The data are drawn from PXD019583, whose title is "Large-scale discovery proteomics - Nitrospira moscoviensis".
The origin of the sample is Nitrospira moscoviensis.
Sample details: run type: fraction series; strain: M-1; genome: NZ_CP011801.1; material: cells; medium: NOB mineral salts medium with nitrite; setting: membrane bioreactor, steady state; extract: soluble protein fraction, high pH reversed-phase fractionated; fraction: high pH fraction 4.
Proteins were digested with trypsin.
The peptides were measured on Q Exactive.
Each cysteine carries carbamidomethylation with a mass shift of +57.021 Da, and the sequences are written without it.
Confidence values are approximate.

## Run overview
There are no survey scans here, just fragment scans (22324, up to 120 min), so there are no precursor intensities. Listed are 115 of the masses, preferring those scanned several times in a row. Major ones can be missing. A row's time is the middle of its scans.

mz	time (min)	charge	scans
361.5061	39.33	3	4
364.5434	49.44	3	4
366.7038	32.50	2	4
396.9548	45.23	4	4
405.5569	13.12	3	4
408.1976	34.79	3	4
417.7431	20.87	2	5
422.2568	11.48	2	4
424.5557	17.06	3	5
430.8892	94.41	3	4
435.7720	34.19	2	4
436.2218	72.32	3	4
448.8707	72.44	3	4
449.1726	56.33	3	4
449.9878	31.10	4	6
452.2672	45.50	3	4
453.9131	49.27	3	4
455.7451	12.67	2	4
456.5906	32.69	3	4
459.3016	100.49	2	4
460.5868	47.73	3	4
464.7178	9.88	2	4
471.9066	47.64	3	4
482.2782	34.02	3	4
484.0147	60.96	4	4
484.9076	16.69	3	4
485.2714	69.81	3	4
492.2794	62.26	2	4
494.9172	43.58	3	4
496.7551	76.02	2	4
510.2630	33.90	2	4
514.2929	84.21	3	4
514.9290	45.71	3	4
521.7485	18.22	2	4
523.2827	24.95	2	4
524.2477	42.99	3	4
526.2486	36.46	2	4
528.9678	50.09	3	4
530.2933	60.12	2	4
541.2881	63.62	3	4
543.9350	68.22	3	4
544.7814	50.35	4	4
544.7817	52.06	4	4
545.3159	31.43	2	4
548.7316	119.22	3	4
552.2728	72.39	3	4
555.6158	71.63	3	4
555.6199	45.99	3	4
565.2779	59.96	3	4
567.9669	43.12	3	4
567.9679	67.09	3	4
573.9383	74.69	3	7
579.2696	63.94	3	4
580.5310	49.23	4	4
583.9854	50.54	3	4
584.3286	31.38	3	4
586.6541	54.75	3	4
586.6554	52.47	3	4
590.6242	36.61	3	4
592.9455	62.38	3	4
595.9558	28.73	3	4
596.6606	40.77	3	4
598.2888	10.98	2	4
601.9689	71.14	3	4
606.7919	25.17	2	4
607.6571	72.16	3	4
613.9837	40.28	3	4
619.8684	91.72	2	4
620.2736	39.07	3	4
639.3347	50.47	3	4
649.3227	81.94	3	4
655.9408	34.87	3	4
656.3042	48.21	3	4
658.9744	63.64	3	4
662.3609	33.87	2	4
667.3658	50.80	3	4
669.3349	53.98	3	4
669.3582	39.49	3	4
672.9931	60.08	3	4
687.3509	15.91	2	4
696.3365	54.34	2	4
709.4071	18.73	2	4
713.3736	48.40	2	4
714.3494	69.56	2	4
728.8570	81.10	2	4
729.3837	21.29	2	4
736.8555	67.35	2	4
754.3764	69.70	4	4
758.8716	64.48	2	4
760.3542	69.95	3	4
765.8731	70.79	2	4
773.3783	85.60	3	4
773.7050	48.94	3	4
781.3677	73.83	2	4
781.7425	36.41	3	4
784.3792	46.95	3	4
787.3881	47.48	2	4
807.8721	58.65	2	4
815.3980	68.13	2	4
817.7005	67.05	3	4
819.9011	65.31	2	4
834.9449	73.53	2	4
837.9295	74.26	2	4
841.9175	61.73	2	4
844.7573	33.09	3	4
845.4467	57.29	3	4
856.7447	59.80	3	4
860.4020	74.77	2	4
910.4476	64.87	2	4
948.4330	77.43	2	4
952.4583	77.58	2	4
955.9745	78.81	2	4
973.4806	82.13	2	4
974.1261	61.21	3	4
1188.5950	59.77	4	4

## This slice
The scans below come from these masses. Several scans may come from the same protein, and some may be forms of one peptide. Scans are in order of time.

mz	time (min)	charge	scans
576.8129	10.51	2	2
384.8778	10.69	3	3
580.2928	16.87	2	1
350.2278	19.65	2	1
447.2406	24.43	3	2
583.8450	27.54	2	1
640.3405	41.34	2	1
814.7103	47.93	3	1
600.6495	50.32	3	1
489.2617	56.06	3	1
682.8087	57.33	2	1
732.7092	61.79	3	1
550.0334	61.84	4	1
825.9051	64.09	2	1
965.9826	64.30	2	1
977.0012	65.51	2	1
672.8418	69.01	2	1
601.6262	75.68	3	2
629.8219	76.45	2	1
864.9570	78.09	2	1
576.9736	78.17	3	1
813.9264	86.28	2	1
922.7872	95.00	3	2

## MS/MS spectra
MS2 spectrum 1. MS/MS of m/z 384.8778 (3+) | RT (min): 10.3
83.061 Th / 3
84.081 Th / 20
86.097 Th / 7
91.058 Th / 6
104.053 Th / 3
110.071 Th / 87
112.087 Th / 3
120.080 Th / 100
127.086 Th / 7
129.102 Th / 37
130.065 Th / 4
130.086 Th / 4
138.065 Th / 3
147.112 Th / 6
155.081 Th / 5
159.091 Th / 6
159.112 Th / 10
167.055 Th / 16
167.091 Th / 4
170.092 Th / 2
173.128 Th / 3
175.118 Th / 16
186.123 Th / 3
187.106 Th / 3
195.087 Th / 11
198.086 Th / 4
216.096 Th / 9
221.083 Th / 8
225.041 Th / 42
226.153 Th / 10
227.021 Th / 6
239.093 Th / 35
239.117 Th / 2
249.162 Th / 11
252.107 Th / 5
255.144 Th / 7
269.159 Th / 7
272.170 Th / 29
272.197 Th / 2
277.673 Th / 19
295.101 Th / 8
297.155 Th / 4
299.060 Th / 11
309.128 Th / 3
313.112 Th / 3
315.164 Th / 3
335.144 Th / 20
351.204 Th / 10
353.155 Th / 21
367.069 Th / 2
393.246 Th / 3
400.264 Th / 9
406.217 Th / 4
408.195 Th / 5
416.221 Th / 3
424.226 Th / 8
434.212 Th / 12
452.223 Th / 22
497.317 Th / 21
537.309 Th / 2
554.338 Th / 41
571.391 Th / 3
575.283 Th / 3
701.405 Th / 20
Ranking:
  HGGTVFGPKPR, probability 0.99
Interpreted peaks:
y1	175.12
y2	272.17
y3	400.26
y4	497.32
y4²⁺	249.16
y5	554.34
y5²⁺	277.67
y6	701.41
y6²⁺	351.20
b2	195.09
b3	252.11
b4	353.16
b5	452.22
y2-NH3	255.14
y5-NH3	537.31
y5-NH3²⁺	269.16
b4-H2O	335.14
b5-H2O	434.21
a2	167.09
a5	424.23
GP-CO internal	127.09
GP internal	155.08
GGT-H2O internal	198.09
GGT internal	216.10
PK internal	226.15
GGTV internal	315.16
immonium K-NH3	84.08
immonium H	110.07
immonium R-NH3	112.09
immonium F	120.08

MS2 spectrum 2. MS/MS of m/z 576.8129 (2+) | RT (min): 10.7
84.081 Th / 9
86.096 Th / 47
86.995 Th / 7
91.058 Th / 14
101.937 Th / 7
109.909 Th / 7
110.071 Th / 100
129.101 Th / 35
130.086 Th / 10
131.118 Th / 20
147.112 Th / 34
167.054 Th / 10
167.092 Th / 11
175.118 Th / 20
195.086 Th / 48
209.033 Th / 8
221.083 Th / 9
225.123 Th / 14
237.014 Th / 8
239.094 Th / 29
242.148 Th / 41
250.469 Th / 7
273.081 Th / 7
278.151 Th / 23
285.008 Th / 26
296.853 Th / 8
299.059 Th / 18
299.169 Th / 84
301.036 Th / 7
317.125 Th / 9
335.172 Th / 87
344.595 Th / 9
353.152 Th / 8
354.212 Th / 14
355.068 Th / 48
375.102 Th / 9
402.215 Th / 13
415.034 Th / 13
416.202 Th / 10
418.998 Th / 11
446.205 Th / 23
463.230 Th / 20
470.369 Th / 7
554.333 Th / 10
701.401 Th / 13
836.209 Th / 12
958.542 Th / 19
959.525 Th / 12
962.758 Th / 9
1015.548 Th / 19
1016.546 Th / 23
Same neutral mass as scan 1, at another charge and at about the same time. The peaks in common include that scan's b2, b4, y1, y5 and y6.
Ranking:
  HGGTVFGPKPR, probability 0.99
Interpreted peaks:
y1	175.12
y5	554.33
y6	701.40
y9	958.54
y10	1015.55
b2	195.09
b4	353.15
a2	167.09
immonium K-NH3	84.08
immonium H	110.07
y10 iso1	1016.55

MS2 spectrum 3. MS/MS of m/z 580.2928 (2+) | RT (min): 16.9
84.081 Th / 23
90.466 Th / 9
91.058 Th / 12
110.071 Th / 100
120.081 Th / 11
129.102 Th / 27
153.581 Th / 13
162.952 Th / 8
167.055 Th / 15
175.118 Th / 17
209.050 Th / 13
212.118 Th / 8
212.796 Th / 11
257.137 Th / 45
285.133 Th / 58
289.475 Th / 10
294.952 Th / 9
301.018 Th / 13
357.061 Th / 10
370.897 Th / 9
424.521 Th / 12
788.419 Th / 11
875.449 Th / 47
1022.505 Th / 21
Ranking:
  HFSSAVSPATR, probability 0.90
Interpreted peaks:
y1	175.12
y8	788.42
y9	875.45
b2	285.13
a2	257.14
immonium H	110.07
immonium F	120.08

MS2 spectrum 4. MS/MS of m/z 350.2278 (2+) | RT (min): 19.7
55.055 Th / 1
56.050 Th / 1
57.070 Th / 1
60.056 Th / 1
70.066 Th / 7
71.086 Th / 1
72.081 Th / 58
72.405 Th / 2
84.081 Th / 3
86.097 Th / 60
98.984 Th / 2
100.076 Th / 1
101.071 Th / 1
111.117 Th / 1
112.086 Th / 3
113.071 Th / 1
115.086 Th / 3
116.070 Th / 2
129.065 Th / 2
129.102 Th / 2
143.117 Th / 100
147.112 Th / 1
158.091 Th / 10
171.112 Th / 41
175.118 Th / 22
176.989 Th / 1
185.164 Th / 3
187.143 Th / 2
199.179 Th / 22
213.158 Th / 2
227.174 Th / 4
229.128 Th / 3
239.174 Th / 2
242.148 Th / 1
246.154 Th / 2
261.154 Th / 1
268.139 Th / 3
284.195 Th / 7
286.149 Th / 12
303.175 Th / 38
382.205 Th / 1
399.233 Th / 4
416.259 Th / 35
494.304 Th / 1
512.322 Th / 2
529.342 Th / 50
Ranking:
  AVLIGAR, probability 0.85
  other, probability 0.15
Interpreted peaks:
y1	175.12
y2	246.15
y3	303.18
y4	416.26
y5	529.34
b2	171.11
b3	284.20
y1-NH3	158.09
y2-NH3	229.13
y3-NH3	286.15
y4-NH3	399.23
a2	143.12
GA-CO internal	101.07
GA internal	129.07
VL-CO internal	185.16
LI-CO internal	199.18
VL internal	213.16
LI internal	227.17
IGA internal	242.15
immonium V	72.08
immonium L/I	86.10
immonium R-NH3	112.09

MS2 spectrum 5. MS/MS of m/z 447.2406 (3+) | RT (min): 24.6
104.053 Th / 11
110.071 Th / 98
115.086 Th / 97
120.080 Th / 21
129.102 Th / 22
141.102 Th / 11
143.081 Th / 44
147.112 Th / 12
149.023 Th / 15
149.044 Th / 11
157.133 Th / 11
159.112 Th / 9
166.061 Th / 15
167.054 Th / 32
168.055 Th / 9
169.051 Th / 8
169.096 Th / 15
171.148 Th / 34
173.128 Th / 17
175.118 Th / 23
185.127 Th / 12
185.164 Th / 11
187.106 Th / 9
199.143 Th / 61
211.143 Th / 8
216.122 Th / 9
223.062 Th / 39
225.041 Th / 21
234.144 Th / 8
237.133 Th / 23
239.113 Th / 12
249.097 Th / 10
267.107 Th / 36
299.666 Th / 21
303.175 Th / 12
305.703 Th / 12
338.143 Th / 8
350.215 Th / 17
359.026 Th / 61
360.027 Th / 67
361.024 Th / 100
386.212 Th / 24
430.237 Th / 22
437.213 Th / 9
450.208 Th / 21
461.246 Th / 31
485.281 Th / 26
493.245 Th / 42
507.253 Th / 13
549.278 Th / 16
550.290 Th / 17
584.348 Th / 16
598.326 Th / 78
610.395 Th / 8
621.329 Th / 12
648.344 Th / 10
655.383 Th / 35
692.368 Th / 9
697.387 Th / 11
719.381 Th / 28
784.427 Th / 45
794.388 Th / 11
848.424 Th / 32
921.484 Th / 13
Ranking:
  AALVHEAVVM(ox)QR, probability 0.99
Interpreted peaks:
y1	175.12
y2	303.18
y3	450.21
y4	549.28
y5	648.34
y6	719.38
y7	848.42
y8²⁺	493.25
b2	143.08
b6	621.33
b7	692.37
y3-CH4SO	386.21
y4-CH4SO	485.28
y5-CH4SO	584.35
y6-CH4SO	655.38
y7-CH4SO	784.43
y8-CH4SO	921.48
y8-CH4SO²⁺	461.25
a2	115.09
HEA internal	338.14
LVH internal	350.22
VHEA internal	437.21
immonium M	104.05
immonium H	110.07

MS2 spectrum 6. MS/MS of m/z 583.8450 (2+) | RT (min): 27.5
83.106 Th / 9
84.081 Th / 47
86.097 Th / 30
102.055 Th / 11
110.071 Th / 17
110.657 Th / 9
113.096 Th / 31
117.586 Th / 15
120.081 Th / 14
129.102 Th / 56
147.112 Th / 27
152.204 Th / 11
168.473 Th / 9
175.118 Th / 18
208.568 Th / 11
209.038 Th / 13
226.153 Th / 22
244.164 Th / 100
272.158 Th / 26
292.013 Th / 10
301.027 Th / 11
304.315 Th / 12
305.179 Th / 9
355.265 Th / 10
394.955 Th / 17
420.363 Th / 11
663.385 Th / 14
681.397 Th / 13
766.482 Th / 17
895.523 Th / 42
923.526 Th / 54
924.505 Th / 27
Ranking:
  LGVRPASIEPK, probability 0.90
Interpreted peaks:
y1	147.11
y2	244.16
b7	681.40
b9	923.53
y1-H2O	129.10
y2-H2O	226.15
b7-H2O	663.39
ASI internal	272.16
immonium K-NH3	84.08
immonium L/I	86.10
immonium E	102.06

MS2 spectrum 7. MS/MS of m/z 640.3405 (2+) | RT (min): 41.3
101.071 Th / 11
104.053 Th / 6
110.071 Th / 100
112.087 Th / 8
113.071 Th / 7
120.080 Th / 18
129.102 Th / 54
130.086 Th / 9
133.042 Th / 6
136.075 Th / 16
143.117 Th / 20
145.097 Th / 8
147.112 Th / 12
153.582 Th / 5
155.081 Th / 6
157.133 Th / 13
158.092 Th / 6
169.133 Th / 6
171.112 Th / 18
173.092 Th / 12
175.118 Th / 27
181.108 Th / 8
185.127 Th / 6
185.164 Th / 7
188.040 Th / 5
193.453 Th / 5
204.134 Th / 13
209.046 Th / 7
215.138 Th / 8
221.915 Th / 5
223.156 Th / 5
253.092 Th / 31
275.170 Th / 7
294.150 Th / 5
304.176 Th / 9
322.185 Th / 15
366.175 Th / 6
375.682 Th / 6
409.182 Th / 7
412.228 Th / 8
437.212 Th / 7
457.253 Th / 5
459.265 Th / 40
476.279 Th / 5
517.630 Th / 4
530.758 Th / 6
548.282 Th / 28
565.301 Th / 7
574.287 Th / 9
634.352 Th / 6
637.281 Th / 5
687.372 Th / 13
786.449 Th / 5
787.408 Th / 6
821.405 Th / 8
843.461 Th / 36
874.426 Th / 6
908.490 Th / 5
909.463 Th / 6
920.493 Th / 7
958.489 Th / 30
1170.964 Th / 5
Ranking:
  ALHDGVLDIGGGR, probability 0.99
Interpreted peaks:
y1	175.12
y5	459.27
y6	574.29
y7	687.37
y8	786.45
y9	843.46
y10	958.49
y11²⁺	548.28
b2	185.13
b3	322.19
b4	437.21
b8	821.41
y1-NH3	158.09
b3-H2O	304.18
a2	157.13
IG-CO internal	143.12
IG internal	171.11
HD internal	253.09
LHD internal	366.18
HDGV internal	409.18
immonium H	110.07
immonium R-NH3	112.09

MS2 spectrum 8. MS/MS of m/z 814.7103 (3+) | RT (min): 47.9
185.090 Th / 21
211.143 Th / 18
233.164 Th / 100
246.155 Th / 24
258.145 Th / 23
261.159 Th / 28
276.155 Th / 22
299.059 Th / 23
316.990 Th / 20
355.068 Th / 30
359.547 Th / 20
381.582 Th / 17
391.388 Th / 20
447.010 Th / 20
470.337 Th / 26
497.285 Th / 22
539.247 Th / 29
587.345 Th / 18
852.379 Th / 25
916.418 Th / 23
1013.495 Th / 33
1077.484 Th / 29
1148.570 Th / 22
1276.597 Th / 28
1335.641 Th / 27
Ranking:
  IFDTTLRDGEQSPGASM(ox)NVEEK as its M+2 isotope, probability 0.85
  other, probability 0.15
Interpreted peaks:
y2	276.16
y7	852.38
y10	1077.48
y10²⁺	539.25
b2	261.16
b10	1148.57
b11	1276.60
y2-H2O	258.15
y10-CH4SO	1013.50
a2	233.16
SP internal	185.09

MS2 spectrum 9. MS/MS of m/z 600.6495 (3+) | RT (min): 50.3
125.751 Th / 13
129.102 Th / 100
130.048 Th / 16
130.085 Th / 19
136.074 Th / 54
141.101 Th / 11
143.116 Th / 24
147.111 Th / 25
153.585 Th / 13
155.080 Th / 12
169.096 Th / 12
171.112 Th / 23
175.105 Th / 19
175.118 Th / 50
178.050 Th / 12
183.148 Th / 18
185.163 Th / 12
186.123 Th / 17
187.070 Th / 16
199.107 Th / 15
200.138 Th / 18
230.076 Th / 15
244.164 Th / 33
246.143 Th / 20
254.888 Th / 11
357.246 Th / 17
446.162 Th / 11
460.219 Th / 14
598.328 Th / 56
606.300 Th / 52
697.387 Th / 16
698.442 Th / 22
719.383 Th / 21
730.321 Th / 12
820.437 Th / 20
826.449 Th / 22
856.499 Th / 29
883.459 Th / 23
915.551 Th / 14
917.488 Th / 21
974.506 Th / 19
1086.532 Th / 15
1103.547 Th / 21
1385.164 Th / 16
Ranking:
  RIAQEVEGPTICSLAR, probability 0.99
Interpreted peaks:
y1	175.12
y5	606.30
y6	719.38
y7	820.44
y8	917.49
y9	974.51
y10	1103.55
b5	598.33
b6	697.39
b7	826.45
b8	883.46
y10-NH3	1086.53

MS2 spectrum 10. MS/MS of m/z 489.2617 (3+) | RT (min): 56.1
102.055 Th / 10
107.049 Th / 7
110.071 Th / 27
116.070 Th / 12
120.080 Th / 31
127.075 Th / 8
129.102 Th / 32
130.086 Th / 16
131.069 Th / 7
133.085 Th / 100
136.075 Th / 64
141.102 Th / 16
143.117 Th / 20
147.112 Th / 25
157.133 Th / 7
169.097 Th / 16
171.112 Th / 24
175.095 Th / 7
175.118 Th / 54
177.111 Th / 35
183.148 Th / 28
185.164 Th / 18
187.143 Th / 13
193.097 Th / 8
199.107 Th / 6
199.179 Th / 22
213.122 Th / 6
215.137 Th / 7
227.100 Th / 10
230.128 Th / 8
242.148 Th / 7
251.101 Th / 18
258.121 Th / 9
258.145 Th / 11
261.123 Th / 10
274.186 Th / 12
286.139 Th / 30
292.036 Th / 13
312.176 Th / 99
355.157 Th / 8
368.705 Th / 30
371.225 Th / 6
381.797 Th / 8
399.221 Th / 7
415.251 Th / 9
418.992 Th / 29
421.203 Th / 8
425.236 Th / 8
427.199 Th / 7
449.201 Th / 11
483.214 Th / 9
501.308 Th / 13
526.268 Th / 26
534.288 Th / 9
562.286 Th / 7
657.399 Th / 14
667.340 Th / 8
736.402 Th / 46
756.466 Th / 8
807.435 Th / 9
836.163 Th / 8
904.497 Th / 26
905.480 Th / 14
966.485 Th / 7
Ranking:
  IGLDYPAPIVDHR, probability 0.99
Interpreted peaks:
y1	175.12
y2	312.18
y3	427.20
y4	526.27
y6	736.40
y6²⁺	368.71
y7	807.44
y8	904.50
y9²⁺	534.29
b2	171.11
b4	399.22
b5	562.29
a2	143.12
a4	371.23
GLD internal	286.14
PIVD internal	425.24
GLDY internal	449.20
immonium H	110.07
immonium Y	136.08

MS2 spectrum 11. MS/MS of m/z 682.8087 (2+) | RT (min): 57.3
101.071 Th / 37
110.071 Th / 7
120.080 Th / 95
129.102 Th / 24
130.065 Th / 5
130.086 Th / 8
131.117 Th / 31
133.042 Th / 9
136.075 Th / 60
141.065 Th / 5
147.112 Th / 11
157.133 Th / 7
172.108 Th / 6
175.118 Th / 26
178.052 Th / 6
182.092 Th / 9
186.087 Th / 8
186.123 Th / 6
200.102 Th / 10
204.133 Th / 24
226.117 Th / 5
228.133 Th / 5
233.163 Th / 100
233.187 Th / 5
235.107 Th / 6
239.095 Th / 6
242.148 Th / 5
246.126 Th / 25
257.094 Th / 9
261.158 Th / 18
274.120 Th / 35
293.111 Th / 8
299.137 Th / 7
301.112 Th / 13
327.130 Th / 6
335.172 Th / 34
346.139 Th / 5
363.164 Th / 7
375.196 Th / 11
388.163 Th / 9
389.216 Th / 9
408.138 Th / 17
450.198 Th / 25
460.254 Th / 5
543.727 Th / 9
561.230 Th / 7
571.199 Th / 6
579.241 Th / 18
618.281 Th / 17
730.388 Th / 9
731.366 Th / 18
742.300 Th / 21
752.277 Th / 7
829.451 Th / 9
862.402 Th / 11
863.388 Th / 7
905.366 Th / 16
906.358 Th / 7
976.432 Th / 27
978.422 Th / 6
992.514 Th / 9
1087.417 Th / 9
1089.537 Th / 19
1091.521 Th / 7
Ranking:
  FIQAYYEDMGK, probability 0.99
Interpreted peaks:
y1	147.11
y2	204.13
y3	335.17
y4	450.20
y5	579.24
y6	742.30
y7	905.37
b2	261.16
b3	389.22
b4	460.25
y1-H2O	129.10
y1-NH3	130.09
y2-H2O	186.12
y5-H2O	561.23
y9-H2O²⁺	543.73
a2	233.16
QA-CO internal	172.11
QA internal	200.10
AY internal	235.11
IQ internal	242.15
YE internal	293.11
YY-CO internal	299.14
YY internal	327.13
QAY internal	363.16
YED internal	408.14
YYED internal	571.20
immonium Q	101.07
immonium F	120.08
immonium Y	136.08
Apparently also in the isolation window: ICLNMINEAER, 2+, precursor 681.83. Ions: y1 175.12, b2 274.12, y3 375.20, y5 618.28, y6 731.37, y7 862.40

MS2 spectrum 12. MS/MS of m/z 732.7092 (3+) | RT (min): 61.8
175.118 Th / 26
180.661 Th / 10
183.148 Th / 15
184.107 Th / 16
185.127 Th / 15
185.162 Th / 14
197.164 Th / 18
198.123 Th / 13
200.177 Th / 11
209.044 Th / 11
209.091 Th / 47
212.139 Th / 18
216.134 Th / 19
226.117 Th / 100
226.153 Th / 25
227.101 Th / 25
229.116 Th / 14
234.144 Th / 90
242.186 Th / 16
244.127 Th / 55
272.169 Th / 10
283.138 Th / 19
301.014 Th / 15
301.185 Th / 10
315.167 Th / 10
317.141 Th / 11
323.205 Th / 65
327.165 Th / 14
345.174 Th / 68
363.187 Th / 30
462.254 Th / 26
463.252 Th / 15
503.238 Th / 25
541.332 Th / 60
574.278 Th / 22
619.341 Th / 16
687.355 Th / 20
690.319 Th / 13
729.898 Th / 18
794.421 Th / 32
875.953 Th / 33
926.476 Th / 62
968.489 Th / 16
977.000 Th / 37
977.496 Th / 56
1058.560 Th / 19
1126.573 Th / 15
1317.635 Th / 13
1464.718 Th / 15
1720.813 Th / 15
Ranking:
  DKTTYEIMRPESIGLVESK, probability 0.99
Interpreted peaks:
y2	234.14
y3	363.19
y4	462.25
y10	1058.56
y13²⁺	729.90
y14²⁺	794.42
y15²⁺	875.95
y16²⁺	926.48
y17²⁺	977.00
b2	244.13
b3	345.17
y17-NH3²⁺	968.49
b2-H2O	226.12
b2-NH3	227.10
b3-H2O	327.17
a2	216.13
VE internal	229.12
y17²⁺ iso1	977.50

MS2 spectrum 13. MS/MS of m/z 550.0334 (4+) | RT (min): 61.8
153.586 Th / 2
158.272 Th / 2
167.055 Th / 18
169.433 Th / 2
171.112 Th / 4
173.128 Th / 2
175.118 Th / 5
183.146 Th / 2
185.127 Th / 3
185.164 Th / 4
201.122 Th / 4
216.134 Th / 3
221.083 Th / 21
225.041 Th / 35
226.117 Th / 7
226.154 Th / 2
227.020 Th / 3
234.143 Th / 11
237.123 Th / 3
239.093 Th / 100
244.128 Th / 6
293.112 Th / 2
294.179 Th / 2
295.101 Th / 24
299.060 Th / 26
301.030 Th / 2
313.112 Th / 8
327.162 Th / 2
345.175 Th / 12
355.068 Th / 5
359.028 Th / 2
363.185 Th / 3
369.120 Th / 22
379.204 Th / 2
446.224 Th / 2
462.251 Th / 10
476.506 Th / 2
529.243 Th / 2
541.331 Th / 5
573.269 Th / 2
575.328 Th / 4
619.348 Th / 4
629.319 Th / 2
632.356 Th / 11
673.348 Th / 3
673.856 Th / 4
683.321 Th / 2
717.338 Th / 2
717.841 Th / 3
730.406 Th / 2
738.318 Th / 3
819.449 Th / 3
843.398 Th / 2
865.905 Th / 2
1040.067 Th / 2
Ranking:
  DKTTYEIMRPESIGLVESK as its M+1 isotope, probability 0.99
Interpreted peaks:
y2	234.14
y3	363.19
y4	462.25
y5	575.33
y6	632.36
y12²⁺	673.35
b2	244.13
b3	345.18
b4	446.22
b6	738.32
b2-H2O	226.12
b3-H2O	327.16
b12-H2O²⁺	717.34
b12-NH3²⁺	717.84
a2	216.13
y12²⁺ iso1	673.86

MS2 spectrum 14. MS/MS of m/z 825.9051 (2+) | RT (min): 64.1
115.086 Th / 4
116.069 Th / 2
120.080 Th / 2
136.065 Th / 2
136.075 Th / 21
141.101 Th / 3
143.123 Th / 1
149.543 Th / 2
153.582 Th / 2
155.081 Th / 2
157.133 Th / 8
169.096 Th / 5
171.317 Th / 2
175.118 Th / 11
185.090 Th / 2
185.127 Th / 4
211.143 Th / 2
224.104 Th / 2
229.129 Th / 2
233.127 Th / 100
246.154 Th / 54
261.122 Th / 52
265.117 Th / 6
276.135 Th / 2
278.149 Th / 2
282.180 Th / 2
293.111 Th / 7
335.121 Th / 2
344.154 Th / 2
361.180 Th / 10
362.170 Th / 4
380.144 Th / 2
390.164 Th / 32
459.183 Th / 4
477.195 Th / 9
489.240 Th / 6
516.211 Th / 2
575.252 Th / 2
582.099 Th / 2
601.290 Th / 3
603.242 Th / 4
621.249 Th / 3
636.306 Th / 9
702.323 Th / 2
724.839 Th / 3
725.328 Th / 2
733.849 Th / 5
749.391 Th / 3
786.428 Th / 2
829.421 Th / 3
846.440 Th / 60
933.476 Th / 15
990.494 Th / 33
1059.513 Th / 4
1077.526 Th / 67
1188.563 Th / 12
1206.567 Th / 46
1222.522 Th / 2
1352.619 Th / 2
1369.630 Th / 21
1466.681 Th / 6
Ranking:
  LAPYESGSPLFQDAR, probability 0.99
Interpreted peaks:
y1	175.12
y2	246.15
y3	361.18
y4	489.24
y5	636.31
y6	749.39
y7	846.44
y8	933.48
y9	990.49
y10	1077.53
y11	1206.57
y12	1369.63
y13	1466.68
y13²⁺	733.85
b2	185.13
b3	282.18
y2-NH3	229.13
y3-NH3	344.15
y7-NH3	829.42
y10-H2O	1059.51
y11-H2O	1188.56
y13-H2O²⁺	724.84
y13-NH3²⁺	725.33
a2	157.13
AP-CO internal	141.10
AP internal	169.10
SP internal	185.09
PL internal	211.14
PY-CO internal	233.13
PY internal	261.12
YE-CO internal	265.12
FQ internal	276.14
YE internal	293.11
YES internal	380.14
PYE internal	390.16
PYES internal	477.20
PLFQD internal	601.29
PYESGS internal	621.25
immonium F	120.08
immonium Y	136.08

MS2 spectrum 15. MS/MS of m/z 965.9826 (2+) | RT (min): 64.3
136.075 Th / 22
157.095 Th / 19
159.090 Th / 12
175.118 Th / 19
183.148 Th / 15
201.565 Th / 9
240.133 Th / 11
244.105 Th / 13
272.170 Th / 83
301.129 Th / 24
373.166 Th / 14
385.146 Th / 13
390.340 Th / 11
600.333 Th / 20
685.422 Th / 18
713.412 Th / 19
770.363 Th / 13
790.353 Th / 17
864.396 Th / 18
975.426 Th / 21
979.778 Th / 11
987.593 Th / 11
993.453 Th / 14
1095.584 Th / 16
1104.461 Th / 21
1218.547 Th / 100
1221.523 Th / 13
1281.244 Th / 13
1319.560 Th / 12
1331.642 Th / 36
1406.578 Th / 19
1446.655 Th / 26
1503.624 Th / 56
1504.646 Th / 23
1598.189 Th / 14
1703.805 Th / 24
Ranking:
  KVGTVDLPQEVFGCEPR, probability 0.99
Interpreted peaks:
y1	175.12
y2	272.17
y7	864.40
y8	993.45
y10	1218.55
y11	1331.64
y12	1446.66
y15	1703.81
b6	600.33
b7	713.41
y8-H2O	975.43
y9-NH3	1104.46
a7	685.42
VG internal	157.10

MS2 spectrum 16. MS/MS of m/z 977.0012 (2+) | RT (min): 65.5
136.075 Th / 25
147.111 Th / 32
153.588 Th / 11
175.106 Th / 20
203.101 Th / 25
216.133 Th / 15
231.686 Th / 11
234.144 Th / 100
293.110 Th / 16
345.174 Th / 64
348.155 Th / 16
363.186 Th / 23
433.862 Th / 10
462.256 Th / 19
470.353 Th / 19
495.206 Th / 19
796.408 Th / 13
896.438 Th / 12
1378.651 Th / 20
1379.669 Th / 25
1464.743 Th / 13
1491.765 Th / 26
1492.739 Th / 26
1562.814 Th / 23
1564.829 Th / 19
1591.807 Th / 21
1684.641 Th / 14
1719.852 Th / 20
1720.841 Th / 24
Compared with scan 12, the neutral mass is about 243.12 Da lighter. Recurring here: that scan's y2, y3 and y4.
Ranking:
  TTYEIMRPESIGLVESK, probability 0.90
Interpreted peaks:
y1	147.11
y2	234.14
y3	363.19
y4	462.26
b2	203.10
b4	495.21
b12	1378.65
b13	1491.77
b15	1719.85
y2-H2O	216.13
y3-H2O	345.17
b3-H2O	348.16
a2	175.11
YE internal	293.11
immonium Y	136.08
b15 iso1	1720.84

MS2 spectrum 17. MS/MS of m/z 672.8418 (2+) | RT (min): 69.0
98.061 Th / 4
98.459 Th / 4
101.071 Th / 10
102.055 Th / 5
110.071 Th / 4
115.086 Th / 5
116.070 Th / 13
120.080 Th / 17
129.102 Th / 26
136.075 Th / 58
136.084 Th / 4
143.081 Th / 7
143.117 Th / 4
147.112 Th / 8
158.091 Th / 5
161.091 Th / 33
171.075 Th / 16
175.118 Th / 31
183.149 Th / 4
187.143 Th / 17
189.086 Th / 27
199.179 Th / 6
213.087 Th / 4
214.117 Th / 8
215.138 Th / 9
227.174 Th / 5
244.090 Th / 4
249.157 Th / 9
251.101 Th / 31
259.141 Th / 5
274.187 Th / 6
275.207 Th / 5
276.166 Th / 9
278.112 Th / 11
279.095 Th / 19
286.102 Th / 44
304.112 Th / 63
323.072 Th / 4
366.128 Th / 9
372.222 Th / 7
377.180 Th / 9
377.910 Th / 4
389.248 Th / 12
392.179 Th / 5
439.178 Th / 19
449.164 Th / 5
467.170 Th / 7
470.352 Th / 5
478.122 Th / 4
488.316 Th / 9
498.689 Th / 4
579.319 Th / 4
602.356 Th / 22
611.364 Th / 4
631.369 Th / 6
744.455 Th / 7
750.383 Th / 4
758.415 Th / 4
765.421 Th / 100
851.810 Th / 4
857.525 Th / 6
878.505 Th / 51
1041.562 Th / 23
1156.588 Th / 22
Ranking:
  TSDYIYNVLTR, probability 0.99
Interpreted peaks:
y1	175.12
y2	276.17
y3	389.25
y4	488.32
y5	602.36
y6	765.42
y7	878.51
y8	1041.56
y9	1156.59
b2	189.09
b3	304.11
b4	467.17
y1-NH3	158.09
y2-NH3	259.14
y3-NH3	372.22
b2-H2O	171.08
b3-H2O	286.10
b4-H2O	449.16
a2	161.09
a4	439.18
LT-CO internal	187.14
NV internal	214.12
LT internal	215.14
DY-CO internal	251.10
YN internal	278.11
DY internal	279.10
SDY internal	366.13
YNV internal	377.18
DYI internal	392.18
immonium Y	136.08

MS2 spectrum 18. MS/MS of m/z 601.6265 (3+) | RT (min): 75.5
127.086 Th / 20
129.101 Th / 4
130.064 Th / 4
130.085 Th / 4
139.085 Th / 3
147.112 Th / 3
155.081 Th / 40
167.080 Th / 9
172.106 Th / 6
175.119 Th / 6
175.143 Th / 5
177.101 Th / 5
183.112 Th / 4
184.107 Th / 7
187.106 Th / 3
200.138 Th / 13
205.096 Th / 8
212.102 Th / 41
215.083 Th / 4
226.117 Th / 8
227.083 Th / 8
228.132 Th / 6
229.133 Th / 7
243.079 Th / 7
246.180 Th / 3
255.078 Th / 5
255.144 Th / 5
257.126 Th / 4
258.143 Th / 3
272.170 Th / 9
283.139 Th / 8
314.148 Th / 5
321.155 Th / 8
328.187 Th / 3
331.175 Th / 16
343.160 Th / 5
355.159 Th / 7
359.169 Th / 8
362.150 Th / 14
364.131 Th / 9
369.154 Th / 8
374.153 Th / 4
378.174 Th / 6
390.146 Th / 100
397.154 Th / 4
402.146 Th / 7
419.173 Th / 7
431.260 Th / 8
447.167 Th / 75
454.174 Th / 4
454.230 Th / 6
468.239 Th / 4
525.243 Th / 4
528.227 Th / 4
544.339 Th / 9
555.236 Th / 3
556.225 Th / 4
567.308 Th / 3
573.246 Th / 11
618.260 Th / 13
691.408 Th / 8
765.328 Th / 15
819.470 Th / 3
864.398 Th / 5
Compared with scan 15, this peptide measures about 128.09 Da lighter. The peaks in common include scan 15's y1, y2 and y7.
Ranking:
  VGTVDLPQEVFGCEPR, probability 0.90
Interpreted peaks:
y1	175.12
y2	272.17
y5	618.26
y6	765.33
y7	864.40
b3	258.14
y2-NH3	255.14
b2-H2O	139.09
b5-H2O	454.23
b6-H2O	567.31
a2	129.10

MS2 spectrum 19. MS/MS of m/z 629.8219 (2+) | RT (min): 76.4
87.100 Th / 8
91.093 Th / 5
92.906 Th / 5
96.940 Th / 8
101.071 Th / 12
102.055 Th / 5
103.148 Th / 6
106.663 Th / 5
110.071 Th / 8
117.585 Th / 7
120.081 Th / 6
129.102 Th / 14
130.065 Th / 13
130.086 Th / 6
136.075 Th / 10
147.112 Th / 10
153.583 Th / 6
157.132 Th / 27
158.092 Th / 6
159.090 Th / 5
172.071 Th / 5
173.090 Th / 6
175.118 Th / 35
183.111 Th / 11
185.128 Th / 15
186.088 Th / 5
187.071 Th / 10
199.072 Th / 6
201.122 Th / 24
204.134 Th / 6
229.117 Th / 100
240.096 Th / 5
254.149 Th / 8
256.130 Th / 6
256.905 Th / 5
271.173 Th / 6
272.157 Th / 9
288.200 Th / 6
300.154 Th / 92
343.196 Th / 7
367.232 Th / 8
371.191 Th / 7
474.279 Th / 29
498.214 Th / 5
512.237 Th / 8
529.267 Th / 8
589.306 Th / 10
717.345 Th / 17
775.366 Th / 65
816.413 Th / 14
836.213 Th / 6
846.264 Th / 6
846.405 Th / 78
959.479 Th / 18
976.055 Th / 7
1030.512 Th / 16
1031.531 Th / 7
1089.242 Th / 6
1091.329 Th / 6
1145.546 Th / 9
Ranking:
  LDALAGEDWLR, probability 0.99
Interpreted peaks:
y1	175.12
y2	288.20
y3	474.28
y4	589.31
y6	775.37
y7	846.41
y8	959.48
y9	1030.51
y10	1145.55
b2	229.12
b3	300.15
y1-NH3	158.09
y2-NH3	271.17
a2	201.12
a3	272.16
AL-CO internal	157.13
AL internal	185.13
DA internal	187.07
DALA internal	371.19
immonium E	102.06
immonium W	159.09

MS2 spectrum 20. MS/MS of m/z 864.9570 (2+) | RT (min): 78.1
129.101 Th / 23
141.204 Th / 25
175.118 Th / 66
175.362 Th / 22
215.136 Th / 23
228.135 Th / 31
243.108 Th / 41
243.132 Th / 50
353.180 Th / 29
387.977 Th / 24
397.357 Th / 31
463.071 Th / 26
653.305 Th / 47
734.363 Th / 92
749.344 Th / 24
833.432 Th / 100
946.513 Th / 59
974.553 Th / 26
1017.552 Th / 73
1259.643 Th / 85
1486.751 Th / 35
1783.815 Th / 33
Ranking:
  ELAGVNQALVSEITER, probability 0.90
Interpreted peaks:
y1	175.12
y6	734.36
y7	833.43
y8	946.51
y9	1017.55
y11	1259.64
b2	243.13
b4-H2O	353.18
a2	215.14
AGV internal	228.14
NQ internal	243.11

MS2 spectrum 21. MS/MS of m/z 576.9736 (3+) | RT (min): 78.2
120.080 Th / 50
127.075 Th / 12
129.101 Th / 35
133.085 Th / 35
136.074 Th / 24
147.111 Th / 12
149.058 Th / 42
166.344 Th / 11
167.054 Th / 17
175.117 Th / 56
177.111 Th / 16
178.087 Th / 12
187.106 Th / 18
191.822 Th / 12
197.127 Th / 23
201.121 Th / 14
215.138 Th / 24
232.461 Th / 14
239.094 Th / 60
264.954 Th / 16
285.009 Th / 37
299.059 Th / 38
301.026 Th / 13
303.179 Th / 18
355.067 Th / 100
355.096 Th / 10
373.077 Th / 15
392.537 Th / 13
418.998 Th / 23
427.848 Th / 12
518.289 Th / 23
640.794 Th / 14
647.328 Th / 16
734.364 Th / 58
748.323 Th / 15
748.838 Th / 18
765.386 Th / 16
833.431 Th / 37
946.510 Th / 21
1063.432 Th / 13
The same neutral mass as scan 20, in a different charge state and at about the same time. Recurring here: scan 20's y1, y6, y7 and y8.
Ranking:
  ELAGVNQALVSEITER, probability 0.90
Interpreted peaks:
y1	175.12
y4	518.29
y5	647.33
y6	734.36
y7	833.43
y8	946.51
b8-H2O	765.39
a2	215.14

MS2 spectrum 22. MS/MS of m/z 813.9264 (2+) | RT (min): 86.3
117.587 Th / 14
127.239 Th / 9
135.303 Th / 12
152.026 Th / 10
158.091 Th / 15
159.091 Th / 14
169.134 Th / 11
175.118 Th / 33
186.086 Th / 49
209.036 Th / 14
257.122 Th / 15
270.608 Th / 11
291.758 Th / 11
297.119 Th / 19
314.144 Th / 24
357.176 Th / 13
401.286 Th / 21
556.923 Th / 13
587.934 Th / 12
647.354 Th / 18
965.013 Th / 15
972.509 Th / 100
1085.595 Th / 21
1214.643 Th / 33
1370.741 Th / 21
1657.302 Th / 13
Ranking:
  NAAGVELPVEMDLIR, probability 0.99
Interpreted peaks:
y1	175.12
y3	401.29
y5	647.35
y8	972.51
y9	1085.60
y10	1214.64
y12	1370.74
b2	186.09
b3	257.12
b4	314.14
b4-NH3	297.12
a2	158.09
AGVE internal	357.18

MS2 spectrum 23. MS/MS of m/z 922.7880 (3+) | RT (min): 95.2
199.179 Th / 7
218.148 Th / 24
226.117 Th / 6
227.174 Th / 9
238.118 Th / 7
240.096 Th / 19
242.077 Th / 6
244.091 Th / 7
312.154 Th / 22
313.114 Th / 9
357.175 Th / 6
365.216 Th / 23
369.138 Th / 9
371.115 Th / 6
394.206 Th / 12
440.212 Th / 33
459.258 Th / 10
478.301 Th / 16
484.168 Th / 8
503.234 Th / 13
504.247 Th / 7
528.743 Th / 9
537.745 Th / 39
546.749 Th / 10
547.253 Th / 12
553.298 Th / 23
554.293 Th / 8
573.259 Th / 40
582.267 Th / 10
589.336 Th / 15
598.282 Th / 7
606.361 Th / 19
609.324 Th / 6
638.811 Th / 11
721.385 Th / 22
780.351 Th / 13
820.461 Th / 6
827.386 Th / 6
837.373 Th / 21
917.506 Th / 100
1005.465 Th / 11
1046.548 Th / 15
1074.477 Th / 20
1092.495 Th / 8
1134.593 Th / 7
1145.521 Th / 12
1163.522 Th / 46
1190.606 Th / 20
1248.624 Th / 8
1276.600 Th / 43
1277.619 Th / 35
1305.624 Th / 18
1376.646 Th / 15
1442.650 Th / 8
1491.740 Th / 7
Ranking: no reliable match

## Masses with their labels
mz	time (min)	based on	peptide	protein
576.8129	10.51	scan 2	HGGTVFGPKPR	rplD
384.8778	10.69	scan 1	HGGTVFGPKPR	rplD
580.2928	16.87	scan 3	HFSSAVSPATR	Putative Na+/H+ antiporter (A0A0K2GBY3)
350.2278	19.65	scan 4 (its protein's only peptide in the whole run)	AVLIGAR	Pentapeptide repeat protein (A0A0K2GGY8) (rests on one peptide)
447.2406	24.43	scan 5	AALVHEAVVM(ox)QR	rplD
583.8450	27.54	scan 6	LGVRPASIEPK	cysS
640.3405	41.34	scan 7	ALHDGVLDIGGGR	histidine kinase (A0A0K2GGD8)
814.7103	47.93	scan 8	IFDTTLRDGEQSPGASM(ox)NVEEK as its M+2 isotope	leuA
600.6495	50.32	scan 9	RIAQEVEGPTICSLAR	leuA
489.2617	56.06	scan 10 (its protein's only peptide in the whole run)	IGLDYPAPIVDHR	phrA (rests on one peptide)
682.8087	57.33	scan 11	FIQAYYEDMGK	cysS
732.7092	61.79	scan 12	DKTTYEIMRPESIGLVESK	leuA
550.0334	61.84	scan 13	DKTTYEIMRPESIGLVESK as its M+1 isotope	leuA
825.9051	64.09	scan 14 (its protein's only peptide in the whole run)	LAPYESGSPLFQDAR	nuoA (rests on one peptide)
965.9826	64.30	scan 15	KVGTVDLPQEVFGCEPR	rplD
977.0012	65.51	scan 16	TTYEIMRPESIGLVESK	leuA
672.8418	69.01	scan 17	TSDYIYNVLTR	secY
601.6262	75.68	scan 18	VGTVDLPQEVFGCEPR	rplD
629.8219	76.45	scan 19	LDALAGEDWLR	Putative Na+/H+ antiporter (A0A0K2GBY3)
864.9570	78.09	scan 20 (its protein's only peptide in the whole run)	ELAGVNQALVSEITER	Oxygen sensor histidine kinase NreB (A0A0K2GHM4) (rests on one peptide)
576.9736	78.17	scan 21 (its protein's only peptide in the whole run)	ELAGVNQALVSEITER	Oxygen sensor histidine kinase NreB (A0A0K2GHM4) (rests on one peptide)
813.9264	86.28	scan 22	NAAGVELPVEMDLIR	histidine kinase (A0A0K2GGD8)
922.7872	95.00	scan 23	no label	-

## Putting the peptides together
- Scans 1, 2, 5, 15 and 18: 4 peptides of Large ribosomal subunit protein uL4 (rplD, A0A0K2G9L7). These scans cover residues 13-41 and 85-95 of its 207 residues.
- Scans 3 and 19: 2 peptides of Putative Na+/H+ antiporter (NITMOv2_2038, A0A0K2GBY3). These scans cover residues 252-262 and 438-448 of its 541 residues.
- Scans 6 and 11: 2 peptides of Cysteine--tRNA ligase (cysS, A0A0K2GIP6). These scans cover residues 92-113 of its 491 residues.
- Scans 7 and 22: 2 peptides of histidine kinase (NITMOv2_3631, A0A0K2GGD8). These scans cover residues 364-376 and 646-660 of its 1059 residues.
- Scans 8, 9, 12, 13 and 16: 4 peptides of 2-isopropylmalate synthase (leuA, A0A0K2G8K3). These scans cover residues 7-28, 60-75 and 307-325 of its 514 residues.